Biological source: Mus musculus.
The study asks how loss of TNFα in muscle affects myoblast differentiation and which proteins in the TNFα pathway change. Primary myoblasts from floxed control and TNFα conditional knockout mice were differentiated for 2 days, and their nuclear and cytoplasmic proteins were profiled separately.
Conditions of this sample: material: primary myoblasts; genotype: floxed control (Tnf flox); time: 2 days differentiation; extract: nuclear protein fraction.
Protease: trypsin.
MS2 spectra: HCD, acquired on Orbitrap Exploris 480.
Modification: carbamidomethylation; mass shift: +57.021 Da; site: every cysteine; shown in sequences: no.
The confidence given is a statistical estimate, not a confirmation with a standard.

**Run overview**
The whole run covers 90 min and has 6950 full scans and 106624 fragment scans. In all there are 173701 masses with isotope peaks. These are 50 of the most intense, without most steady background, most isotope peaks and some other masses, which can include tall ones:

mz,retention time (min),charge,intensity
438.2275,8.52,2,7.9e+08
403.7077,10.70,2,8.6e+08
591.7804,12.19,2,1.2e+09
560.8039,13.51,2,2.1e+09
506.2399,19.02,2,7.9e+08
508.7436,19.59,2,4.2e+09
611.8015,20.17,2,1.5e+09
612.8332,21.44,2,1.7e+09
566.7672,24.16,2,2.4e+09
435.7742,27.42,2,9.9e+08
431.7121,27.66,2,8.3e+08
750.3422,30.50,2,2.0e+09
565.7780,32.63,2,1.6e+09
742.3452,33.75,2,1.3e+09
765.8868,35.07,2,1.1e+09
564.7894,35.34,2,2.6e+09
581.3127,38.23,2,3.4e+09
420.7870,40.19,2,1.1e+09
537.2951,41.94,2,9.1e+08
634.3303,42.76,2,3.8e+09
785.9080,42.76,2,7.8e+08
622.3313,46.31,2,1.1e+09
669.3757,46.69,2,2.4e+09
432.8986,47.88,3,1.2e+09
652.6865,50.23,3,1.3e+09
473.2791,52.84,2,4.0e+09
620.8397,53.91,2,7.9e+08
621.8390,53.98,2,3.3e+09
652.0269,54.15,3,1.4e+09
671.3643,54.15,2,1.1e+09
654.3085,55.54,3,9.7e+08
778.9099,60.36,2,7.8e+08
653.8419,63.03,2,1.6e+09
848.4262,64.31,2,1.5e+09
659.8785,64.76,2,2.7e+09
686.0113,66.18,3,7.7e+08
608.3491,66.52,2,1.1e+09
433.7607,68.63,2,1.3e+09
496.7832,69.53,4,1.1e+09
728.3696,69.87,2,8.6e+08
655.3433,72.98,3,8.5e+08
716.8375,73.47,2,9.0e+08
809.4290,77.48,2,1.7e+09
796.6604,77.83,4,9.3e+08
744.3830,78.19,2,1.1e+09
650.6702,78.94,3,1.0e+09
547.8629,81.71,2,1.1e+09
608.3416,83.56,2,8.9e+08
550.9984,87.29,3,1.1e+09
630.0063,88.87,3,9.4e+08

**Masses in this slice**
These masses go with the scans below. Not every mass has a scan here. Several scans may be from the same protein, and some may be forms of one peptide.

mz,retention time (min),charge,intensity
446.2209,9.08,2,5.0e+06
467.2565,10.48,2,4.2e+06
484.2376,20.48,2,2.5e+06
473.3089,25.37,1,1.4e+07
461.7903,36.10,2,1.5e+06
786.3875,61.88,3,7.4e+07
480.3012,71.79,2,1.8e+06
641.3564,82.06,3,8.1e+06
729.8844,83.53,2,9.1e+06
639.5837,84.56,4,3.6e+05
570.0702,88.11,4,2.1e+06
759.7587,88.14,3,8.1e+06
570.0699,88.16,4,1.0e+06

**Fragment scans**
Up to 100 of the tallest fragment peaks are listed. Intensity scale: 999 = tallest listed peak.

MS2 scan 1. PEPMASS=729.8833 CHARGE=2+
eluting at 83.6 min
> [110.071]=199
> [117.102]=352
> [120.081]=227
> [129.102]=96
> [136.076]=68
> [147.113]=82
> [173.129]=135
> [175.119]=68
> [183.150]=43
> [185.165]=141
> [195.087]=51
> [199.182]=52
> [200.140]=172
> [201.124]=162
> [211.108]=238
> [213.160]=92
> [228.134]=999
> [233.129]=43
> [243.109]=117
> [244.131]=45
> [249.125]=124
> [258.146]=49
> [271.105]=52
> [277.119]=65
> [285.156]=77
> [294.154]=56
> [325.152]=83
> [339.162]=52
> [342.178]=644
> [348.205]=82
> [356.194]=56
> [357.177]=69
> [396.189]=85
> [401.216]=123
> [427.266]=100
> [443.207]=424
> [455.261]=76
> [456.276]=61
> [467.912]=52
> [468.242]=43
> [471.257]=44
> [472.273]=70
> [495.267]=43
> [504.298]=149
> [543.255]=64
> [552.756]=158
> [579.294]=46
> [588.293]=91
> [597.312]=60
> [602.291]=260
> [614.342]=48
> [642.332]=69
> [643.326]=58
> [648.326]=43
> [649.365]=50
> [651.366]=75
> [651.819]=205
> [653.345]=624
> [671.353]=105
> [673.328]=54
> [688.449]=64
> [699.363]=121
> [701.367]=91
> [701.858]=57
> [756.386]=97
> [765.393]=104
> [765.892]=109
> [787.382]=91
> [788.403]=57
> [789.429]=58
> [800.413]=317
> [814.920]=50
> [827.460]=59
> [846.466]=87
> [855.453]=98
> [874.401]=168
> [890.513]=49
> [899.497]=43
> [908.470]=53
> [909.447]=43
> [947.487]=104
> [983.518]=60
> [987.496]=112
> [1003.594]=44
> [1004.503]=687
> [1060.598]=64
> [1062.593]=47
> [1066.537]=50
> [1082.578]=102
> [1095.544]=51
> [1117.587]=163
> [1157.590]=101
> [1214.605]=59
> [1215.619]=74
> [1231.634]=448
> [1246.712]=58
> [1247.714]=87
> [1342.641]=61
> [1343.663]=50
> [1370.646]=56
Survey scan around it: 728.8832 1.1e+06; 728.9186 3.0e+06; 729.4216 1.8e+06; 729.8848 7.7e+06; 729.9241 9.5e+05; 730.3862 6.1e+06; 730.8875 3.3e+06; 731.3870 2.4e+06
Peak annotations:
* 147.113 = y1
* 1004.503 = y9
* 1117.587 = y10
* 1231.634 = y11
* 228.134 = b2
* 342.178 = b3
* 455.261 = b4
* 129.102 = y1-H2O
* 277.119 = y2-NH3
* 602.291 = y5-NH3
* 1214.605 = y11-NH3
* 211.108 = b2-NH3
* 325.152 = b3-NH3
* 200.140 = a2
* 427.266 = a4
* 285.156 = internal NIG
* 1215.619 = y11-NH3 M+1
Putative peptide: LNNITNIGPLDM(ox)K (98%)
Source protein: Transmembrane protein 106B (Tmem106b, Q80X71)

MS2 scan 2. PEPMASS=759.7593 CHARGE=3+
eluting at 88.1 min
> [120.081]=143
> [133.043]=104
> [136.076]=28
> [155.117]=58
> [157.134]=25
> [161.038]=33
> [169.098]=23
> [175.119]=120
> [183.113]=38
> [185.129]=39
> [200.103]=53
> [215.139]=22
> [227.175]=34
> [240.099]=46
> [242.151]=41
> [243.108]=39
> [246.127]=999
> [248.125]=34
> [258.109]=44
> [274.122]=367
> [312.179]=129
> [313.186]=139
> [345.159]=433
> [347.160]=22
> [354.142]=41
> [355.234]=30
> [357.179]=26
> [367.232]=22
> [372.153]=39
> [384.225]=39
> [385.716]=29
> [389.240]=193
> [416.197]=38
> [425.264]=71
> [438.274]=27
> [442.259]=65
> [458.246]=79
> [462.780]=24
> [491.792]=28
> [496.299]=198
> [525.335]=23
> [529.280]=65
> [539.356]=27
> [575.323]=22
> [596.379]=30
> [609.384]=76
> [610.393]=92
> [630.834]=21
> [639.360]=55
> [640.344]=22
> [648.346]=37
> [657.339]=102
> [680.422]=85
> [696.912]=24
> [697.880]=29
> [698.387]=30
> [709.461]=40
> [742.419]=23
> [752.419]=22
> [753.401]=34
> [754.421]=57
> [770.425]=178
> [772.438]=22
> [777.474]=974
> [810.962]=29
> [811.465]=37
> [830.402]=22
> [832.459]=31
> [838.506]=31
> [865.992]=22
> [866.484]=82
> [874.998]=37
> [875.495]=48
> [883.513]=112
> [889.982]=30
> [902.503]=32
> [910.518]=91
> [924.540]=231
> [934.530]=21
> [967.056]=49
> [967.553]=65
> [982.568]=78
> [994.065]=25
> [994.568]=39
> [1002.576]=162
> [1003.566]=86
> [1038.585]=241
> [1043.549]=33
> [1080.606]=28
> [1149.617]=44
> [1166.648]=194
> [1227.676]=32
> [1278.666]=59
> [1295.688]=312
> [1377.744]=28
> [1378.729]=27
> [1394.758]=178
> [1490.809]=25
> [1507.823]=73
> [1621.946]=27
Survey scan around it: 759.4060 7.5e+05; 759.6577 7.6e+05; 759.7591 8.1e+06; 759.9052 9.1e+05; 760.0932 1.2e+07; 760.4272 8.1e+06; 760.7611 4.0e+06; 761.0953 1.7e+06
Peak annotations:
* 175.119 = y1
* 312.179 = y2
* 425.264 = y3
* 496.299 = y4
* 609.384 = y5
* 680.422 = y6
* 777.474 = y7
* 389.240 = y7++
* 924.540 = y8
* 462.780 = y8++
* 1038.585 = y9
* 1166.648 = y10
* 1295.688 = y11
* 648.346 = y11++
* 1394.758 = y12
* 697.880 = y12++
* 1507.823 = y13
* 754.421 = y13++
* 810.962 = y14++
* 874.998 = y15++
* 910.518 = y16++
* 967.056 = y17++
* 1002.576 = y18++
* 274.122 = b2
* 345.159 = b3
* 458.246 = b4
* 529.280 = b5
* 657.339 = b6
* 770.425 = b7
* 883.513 = b8
* 982.568 = b9
* 1149.617 = y10-NH3
* 1278.666 = y11-NH3
* 1377.744 = y12-NH3
* 1490.809 = y13-NH3
* 865.992 = y15-H2O++
* 994.065 = y18-NH3++
* 752.419 = b7-H2O
* 753.401 = b7-NH3
* 866.484 = b8-NH3
* 1043.549 = b19-NH3++
* 133.043 = a1
* 246.127 = a2
* 157.134 = internal IA-CO
* 169.098 = internal PA
* 185.129 = internal IA
* 200.103 = internal AQ
* 227.175 = internal LL
* 240.099 = internal EQ-H2O
* 242.151 = internal QL
* 243.108 = internal QN
* 258.109 = internal EQ
* 313.186 = internal LAQ
* 354.142 = internal EQN-H2O
* 355.234 = internal QLL
* 357.179 = internal VEQ
* 372.153 = internal EQN
* 384.225 = internal ALAQ
* 120.081 = immonium F
* 698.387 = y12++ M+1
* 811.465 = y14++ M+1
* 875.495 = y15++ M+1
* 967.553 = y17++ M+1
* 994.568 = y18-NH3++ M+1
Putative peptide: CIALAQLLVEQNFPAIAIHR (99%)
Source protein: Spliceosome RNA helicase Ddx39b (Ddx39b, Q9Z1N5)

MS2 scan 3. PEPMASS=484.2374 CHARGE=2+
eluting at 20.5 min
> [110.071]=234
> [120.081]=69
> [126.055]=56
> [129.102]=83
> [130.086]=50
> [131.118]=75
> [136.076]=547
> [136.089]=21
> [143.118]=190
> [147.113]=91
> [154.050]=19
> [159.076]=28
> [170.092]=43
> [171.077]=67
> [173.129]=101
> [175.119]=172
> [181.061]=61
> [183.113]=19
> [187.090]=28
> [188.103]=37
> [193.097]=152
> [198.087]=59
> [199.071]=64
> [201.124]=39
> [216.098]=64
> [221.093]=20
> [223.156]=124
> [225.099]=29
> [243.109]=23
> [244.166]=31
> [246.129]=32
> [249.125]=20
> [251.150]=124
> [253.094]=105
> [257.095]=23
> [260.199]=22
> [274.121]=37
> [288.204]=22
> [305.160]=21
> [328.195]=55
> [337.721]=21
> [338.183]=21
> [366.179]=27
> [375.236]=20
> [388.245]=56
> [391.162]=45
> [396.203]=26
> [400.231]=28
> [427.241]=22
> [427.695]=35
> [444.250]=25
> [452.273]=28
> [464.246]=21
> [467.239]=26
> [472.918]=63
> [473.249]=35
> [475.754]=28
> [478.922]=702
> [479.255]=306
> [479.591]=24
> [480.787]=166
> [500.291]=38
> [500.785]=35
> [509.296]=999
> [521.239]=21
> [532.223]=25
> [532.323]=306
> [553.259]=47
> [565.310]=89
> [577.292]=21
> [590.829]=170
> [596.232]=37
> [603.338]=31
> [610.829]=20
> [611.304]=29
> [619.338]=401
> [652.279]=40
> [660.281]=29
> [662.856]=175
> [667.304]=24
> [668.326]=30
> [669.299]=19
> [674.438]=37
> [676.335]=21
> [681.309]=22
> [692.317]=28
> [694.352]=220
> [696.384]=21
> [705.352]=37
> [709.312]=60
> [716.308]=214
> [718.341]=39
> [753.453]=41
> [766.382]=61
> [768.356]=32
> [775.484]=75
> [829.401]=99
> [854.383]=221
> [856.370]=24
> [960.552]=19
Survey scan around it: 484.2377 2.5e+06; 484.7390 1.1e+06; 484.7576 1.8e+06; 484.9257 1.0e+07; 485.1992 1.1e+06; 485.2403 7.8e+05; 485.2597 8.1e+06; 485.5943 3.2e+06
Peak annotations:
* 175.119 = y1
* 288.204 = y2
* 565.310 = y4
* 694.352 = y5
* 854.383 = y6
* 427.695 = y6++
* 274.121 = b2
* 676.335 = y5-H2O
* 246.129 = a2
* 136.076 = immonium Y
Putative peptide: LCENYIR (95%)
Source protein: Protein unc-45 homolog A (Unc45a, Q99KD5)

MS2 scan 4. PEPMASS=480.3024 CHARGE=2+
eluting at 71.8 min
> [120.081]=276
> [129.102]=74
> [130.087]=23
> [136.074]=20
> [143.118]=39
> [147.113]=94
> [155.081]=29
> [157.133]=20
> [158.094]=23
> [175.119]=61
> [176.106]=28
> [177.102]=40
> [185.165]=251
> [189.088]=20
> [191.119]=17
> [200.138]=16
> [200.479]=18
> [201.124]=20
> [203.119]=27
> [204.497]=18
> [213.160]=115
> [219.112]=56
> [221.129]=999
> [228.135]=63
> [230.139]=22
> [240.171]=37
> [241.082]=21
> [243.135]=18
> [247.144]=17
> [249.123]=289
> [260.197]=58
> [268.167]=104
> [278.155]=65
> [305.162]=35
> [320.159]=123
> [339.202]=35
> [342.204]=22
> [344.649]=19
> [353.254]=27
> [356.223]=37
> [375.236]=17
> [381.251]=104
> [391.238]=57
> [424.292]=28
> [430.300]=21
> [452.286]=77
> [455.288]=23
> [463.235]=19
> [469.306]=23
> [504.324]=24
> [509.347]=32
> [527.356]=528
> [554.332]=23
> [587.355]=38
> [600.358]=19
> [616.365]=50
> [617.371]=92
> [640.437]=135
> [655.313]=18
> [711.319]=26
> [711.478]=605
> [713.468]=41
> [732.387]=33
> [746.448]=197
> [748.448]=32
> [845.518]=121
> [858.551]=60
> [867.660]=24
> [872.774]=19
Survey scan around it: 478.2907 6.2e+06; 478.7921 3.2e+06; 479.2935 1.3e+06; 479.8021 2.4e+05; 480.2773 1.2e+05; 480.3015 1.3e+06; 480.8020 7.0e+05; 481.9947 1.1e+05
Peak annotations:
* 147.113 = y1
* 260.197 = y2
* 430.300 = y4
* 527.356 = y5
* 640.437 = y6
* 711.478 = y7
* 858.551 = y8
* 249.123 = b2
* 320.159 = b3
* 129.102 = y1-H2O
* 130.087 = y1-NH3
* 221.129 = a2
* 155.081 = internal PG
* 191.119 = internal FA-CO
* 219.112 = internal FA
* 268.167 = internal LPG
* 339.202 = internal ALPG
* 381.251 = internal LPGI
* 120.081 = immonium F
Putative peptide: TFALPGIIK (99%)
Source protein: F-BAR domain only protein 2 (Fcho2, Q3UQN2)
Another precursor seems to contribute: IVEILLMK (2+), giving b2 213.160, y2 278.155, b3 342.204, y3 391.238, b4 455.288, y4 504.324, y6 746.448, y7 845.518

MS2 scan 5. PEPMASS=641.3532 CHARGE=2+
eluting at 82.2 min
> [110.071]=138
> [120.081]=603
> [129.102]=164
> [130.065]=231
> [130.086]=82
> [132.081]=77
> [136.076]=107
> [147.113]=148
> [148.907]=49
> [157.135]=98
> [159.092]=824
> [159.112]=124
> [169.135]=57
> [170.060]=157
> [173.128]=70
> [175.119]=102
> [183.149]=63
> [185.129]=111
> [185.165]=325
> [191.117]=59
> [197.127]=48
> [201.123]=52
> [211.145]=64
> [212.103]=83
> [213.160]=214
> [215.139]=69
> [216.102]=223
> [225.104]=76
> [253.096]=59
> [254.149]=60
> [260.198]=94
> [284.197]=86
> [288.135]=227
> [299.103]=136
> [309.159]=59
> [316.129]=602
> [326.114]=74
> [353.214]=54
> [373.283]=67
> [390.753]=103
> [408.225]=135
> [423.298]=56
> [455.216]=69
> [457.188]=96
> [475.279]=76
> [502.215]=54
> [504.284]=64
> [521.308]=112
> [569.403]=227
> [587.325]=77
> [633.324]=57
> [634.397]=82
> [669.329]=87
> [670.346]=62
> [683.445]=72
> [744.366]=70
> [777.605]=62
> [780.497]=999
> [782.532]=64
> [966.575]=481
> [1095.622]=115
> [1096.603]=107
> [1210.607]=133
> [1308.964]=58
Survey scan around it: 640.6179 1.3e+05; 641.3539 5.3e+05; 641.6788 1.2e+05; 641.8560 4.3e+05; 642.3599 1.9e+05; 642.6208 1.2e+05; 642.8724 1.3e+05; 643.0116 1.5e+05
Peak annotations:
* 147.113 = y1
* 260.198 = y2
* 373.283 = y3
* 569.403 = y5
* 683.445 = y6
* 780.497 = y7
* 390.753 = y7++
* 966.575 = y8
* 1095.622 = y9
* 316.129 = b2
* 502.215 = b3
* 129.102 = y1-H2O
* 130.086 = y1-NH3
* 475.279 = y8-NH3++
* 288.135 = a2
* 169.135 = internal PV-CO
* 185.165 = internal VL-CO
* 197.127 = internal PV
* 212.103 = internal PN
* 213.160 = internal VL
* 408.225 = internal PNPV
* 423.298 = internal PVLL
* 521.308 = internal PNPVL
* 634.397 = internal PNPVLL
* 159.092 = immonium W
Putative peptide: WEWPNPVLLK (99%)
Source protein: Poly(A) polymerase alpha (Papola, Q61183) (or a close relative)

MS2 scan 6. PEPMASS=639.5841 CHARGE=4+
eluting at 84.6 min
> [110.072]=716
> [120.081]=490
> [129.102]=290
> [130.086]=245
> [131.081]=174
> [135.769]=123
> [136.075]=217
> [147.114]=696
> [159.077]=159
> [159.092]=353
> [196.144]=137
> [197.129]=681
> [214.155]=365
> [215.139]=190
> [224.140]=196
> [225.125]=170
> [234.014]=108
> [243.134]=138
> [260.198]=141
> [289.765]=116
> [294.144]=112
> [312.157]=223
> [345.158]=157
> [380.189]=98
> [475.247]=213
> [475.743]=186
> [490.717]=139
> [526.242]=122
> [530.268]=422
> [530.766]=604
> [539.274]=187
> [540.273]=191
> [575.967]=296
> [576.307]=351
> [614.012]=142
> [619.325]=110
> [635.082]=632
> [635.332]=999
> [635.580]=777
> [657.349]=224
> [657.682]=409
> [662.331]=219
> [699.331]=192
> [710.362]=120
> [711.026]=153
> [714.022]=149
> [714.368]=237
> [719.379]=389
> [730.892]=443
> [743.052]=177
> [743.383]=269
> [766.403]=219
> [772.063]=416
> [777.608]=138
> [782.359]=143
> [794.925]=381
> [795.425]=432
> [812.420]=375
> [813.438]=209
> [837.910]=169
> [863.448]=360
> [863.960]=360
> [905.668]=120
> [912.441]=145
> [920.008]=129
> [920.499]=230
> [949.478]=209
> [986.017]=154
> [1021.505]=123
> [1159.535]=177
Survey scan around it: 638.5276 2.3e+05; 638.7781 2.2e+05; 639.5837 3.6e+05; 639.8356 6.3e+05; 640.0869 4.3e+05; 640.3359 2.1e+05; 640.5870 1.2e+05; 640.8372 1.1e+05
Peak annotations:
* 147.114 = y1
* 260.198 = y2
* 812.420 = y6
* 949.478 = y7
* 475.247 = y7++
* 539.274 = y8++
* 766.403 = y12++
* 794.925 = y13++
* 863.448 = y14++
* 575.967 = y14+++
* 920.008 = y15++
* 657.349 = y16+++
* 719.379 = y17+++
* 743.052 = y18+++
* 772.063 = y19+++
* 129.102 = y1-H2O
* 130.086 = y1-NH3
* 530.268 = y8-H2O++
* 530.766 = y8-NH3++
* 224.140 = b2-H2O
* 225.125 = b2-NH3
* 312.157 = b3-NH3
* 699.331 = b6-H2O
* 730.892 = b13-H2O++
* 795.425 = b14-NH3++
* 214.155 = a2
* 635.082 = parent-H2O++++
* 635.332 = parent-NH3++++
* 131.081 = internal SA-CO
* 159.077 = internal SA
* 345.158 = internal SAW
* 110.072 = immonium H
* 120.081 = immonium F
* 159.092 = immonium W
* 576.307 = y14+++ M+1
* 635.580 = parent-NH3++++ M+1
* 657.682 = y16+++ M+1
* 743.383 = y18+++ M+1
Putative peptide: QLSAWMLHGLLLDQHEEFFIK (99%)
Source protein: Gamma-tubulin complex component 4 (Tubgcp4, Q9D4F8)

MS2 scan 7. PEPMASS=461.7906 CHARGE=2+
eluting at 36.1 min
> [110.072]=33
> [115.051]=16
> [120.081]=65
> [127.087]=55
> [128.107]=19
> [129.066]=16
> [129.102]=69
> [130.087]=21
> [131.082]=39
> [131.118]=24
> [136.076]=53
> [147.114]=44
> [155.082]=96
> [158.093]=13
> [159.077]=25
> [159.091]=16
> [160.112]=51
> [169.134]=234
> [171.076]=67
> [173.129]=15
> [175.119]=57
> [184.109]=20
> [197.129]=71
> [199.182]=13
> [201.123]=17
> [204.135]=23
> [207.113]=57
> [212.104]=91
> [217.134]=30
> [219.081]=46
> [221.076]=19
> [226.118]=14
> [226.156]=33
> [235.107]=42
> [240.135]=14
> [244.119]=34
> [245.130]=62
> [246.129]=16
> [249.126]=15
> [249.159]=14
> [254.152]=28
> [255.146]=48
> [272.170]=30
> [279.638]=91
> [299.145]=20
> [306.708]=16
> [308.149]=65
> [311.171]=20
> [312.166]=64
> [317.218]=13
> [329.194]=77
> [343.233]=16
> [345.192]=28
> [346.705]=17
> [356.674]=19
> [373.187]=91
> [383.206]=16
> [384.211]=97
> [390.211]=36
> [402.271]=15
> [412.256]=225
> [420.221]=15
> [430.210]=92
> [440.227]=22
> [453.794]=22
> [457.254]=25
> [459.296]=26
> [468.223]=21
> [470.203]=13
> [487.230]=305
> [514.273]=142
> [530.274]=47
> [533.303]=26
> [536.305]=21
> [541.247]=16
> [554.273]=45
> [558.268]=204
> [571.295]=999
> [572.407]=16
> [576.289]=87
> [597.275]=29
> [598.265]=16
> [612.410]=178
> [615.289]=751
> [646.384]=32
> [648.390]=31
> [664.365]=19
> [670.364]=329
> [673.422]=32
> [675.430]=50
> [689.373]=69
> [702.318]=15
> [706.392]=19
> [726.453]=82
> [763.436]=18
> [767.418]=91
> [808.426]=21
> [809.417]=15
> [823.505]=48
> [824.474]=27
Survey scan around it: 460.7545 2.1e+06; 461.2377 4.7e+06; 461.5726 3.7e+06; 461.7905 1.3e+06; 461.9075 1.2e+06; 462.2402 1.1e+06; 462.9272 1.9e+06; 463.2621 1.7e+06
Peak annotations:
* 147.114 = y1
* 402.271 = y4
* 612.410 = y6
* 306.708 = y6++
* 726.453 = y7
* 823.505 = y8
* 412.256 = y8++
* 197.129 = b2
* 311.171 = b3
* 129.102 = y1-H2O
* 130.087 = y1-NH3
* 390.211 = b4-H2O
* 169.134 = a2
Putative peptide: VPNPIVGVK (90%)
Source protein: Poly(A) polymerase alpha (Papola, Q61183)

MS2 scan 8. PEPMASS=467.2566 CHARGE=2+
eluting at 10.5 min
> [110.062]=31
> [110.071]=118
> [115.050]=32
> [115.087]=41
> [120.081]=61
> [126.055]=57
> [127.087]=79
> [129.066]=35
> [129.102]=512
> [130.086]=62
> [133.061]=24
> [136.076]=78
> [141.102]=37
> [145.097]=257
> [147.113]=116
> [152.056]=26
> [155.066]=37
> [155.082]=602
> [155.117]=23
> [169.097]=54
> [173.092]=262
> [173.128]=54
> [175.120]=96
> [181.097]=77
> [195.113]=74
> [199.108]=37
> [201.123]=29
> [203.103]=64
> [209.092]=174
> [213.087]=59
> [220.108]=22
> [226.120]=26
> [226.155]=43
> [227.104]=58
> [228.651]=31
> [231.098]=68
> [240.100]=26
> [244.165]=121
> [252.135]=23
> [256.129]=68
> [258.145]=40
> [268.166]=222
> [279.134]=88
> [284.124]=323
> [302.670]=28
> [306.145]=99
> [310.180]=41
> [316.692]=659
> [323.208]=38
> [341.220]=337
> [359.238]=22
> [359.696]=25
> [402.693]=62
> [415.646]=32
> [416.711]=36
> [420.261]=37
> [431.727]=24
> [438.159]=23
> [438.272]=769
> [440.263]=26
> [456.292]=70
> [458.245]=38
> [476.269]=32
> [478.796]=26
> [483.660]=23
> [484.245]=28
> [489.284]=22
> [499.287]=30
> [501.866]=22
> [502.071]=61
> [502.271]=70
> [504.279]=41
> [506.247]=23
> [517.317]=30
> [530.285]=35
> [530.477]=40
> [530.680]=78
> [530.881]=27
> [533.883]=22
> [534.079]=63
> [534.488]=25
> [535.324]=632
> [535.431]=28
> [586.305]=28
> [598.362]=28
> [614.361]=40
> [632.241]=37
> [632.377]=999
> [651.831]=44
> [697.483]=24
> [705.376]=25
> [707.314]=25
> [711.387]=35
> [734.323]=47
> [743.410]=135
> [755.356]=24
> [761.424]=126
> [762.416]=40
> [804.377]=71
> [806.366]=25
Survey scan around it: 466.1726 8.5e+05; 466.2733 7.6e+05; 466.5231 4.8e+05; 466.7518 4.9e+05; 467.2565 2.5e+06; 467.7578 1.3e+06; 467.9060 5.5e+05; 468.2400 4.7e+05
Peak annotations:
* 147.113 = y1
* 244.165 = y2
* 341.220 = y3
* 438.272 = y4
* 535.324 = y5
* 268.166 = y5++
* 632.377 = y6
* 316.692 = y6++
* 761.424 = y7
* 173.092 = b2
* 129.102 = y1-H2O
* 130.086 = y1-NH3
* 226.155 = y2-H2O
* 323.208 = y3-H2O
* 420.261 = y4-H2O
* 743.410 = y7-H2O
* 155.082 = b2-H2O
* 284.124 = b3-H2O
* 145.097 = a2
* 195.113 = internal PP
* 199.108 = internal EP-CO
* 203.103 = internal TE-CO
* 209.092 = internal EP-H2O
* 213.087 = internal TE-H2O
* 227.104 = internal EP
* 231.098 = internal TE
Putative peptide: ATEPPPPPK (99%)
Source protein: Cyclin-K (Ccnk, O88874)

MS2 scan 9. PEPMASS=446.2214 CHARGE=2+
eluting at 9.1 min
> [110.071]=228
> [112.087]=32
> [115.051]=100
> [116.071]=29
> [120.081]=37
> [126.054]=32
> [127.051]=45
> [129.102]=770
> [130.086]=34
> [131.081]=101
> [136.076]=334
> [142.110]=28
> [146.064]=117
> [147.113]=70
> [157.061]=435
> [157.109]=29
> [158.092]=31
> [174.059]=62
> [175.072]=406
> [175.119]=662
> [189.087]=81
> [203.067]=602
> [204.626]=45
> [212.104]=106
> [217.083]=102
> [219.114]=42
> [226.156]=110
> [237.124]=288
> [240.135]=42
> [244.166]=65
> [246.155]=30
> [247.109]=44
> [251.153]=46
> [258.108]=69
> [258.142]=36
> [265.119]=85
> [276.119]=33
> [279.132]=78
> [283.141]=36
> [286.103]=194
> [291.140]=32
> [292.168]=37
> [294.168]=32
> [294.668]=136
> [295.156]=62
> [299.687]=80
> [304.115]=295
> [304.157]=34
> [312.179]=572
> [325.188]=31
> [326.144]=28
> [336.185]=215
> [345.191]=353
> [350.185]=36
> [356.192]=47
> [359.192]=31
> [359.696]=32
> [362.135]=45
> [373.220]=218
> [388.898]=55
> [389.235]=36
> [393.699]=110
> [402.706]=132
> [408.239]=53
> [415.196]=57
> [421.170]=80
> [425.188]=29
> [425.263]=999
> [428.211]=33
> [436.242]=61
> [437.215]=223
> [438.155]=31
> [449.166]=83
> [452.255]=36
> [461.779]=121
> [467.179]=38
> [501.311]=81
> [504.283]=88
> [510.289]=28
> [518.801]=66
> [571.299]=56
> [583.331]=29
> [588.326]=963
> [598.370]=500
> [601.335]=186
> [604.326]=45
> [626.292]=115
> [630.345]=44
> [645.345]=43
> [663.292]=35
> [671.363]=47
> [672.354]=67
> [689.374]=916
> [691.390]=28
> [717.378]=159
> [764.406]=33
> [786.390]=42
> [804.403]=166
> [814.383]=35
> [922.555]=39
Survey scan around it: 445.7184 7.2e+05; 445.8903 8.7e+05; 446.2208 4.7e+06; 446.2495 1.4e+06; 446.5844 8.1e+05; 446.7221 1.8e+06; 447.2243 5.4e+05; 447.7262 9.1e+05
Peak annotations:
* 175.119 = y1
* 312.179 = y2
* 425.263 = y3
* 588.326 = y4
* 294.668 = y4++
* 689.374 = y5
* 345.191 = y5++
* 804.403 = y6
* 402.706 = y6++
* 203.067 = b2
* 304.115 = b3
* 467.179 = b4
* 157.109 = y1-H2O
* 158.092 = y1-NH3
* 294.168 = y2-H2O
* 295.156 = y2-NH3
* 408.239 = y3-NH3
* 571.299 = y4-NH3
* 671.363 = y5-H2O
* 672.354 = y5-NH3
* 336.185 = y5-H2O++
* 786.390 = y6-H2O
* 393.699 = y6-H2O++
* 286.103 = b3-H2O
* 449.166 = b4-H2O
* 175.072 = a2
* 276.119 = a3
* 437.215 = parent-H2O++
* 189.087 = internal DT-CO
* 217.083 = internal DT
* 237.124 = internal TY-CO
* 247.109 = internal TY-H2O
* 251.153 = internal LH
* 265.119 = internal TY
* 110.071 = immonium H
* 112.087 = immonium R-NH3
* 136.076 = immonium Y
Putative peptide: SDTYLHR (99%)
Source protein: Spliceosome RNA helicase Ddx39b (Ddx39b, Q9Z1N5) (or a close relative)

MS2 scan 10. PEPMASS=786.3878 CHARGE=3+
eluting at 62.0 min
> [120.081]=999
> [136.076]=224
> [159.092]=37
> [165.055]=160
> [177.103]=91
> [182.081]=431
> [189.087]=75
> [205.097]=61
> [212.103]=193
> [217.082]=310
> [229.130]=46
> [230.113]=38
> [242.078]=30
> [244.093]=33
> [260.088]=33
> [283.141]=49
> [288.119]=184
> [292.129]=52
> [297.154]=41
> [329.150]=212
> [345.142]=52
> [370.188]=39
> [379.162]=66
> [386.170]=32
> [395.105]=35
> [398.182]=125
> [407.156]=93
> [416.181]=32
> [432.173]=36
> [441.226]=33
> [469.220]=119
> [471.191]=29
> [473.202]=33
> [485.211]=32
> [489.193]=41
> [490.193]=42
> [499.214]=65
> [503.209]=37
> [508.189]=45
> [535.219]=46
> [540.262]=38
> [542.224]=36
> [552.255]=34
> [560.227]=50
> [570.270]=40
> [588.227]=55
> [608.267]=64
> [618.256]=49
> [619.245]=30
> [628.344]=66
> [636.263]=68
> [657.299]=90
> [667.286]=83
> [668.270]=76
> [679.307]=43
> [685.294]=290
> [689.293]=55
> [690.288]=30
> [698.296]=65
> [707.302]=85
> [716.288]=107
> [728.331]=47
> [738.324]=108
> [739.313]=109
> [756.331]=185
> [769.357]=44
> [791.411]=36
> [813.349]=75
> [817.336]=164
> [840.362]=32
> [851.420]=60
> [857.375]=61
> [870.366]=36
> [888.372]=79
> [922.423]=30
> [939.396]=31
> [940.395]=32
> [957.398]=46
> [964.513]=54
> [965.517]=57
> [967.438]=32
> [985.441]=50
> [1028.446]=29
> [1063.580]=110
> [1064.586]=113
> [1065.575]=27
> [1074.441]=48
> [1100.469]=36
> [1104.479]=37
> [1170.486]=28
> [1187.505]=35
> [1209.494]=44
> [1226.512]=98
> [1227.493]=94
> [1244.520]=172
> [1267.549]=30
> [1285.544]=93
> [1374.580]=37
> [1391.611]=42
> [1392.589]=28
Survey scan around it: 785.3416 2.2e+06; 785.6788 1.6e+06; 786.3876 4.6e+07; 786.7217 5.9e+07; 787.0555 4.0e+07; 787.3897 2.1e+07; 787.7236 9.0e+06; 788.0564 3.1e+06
Peak annotations: no ion series assigned
Putative peptide: no reliable match
Some peaks fit a peptide that may have been co-isolated: SEAPNWATQDSGFY (2+), giving y1 182.081, b2 217.082, b3 288.119, y2 329.150, y3 386.170, y4 473.202, b5 499.214, y5 588.227, b6 685.294, y6 716.288, b7 756.331, y7 817.336, b8 857.375, y8 888.372, b9 985.441, b10 1100.469, b12 1244.520, y11 1285.544

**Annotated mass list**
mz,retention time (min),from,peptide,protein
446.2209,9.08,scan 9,SDTYLHR,Ddx39b (or a close relative)
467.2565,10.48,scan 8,ATEPPPPPK,Ccnk
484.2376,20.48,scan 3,LCENYIR,Unc45a
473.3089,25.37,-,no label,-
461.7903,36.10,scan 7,VPNPIVGVK,Papola
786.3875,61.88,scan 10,no label,-
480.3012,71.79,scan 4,TFALPGIIK,Fcho2
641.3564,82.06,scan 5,WEWPNPVLLK,Papola (or a close relative)
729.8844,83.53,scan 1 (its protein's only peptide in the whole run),LNNITNIGPLDM(ox)K,Tmem106b (rests on one peptide)
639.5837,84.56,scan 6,QLSAWMLHGLLLDQHEEFFIK,Tubgcp4
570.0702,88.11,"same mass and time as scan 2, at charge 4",CIALAQLLVEQNFPAIAIHR,Ddx39b
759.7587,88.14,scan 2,CIALAQLLVEQNFPAIAIHR,Ddx39b
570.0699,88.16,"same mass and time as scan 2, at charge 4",CIALAQLLVEQNFPAIAIHR,Ddx39b

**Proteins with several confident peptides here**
- Scans 2 and 9: 2 peptides of Spliceosome RNA helicase Ddx39b (Ddx39b, Q9Z1N5). These scans cover residues 300-319 and 368-374 of its 428 residues. 1 of the peptides could also come from a close relative.
- Scans 5 and 7: 2 peptides of Poly(A) polymerase alpha (Papola, Q61183). These scans cover residues 279-288 and 636-644 of its 739 residues. 1 of the peptides could also come from a close relative.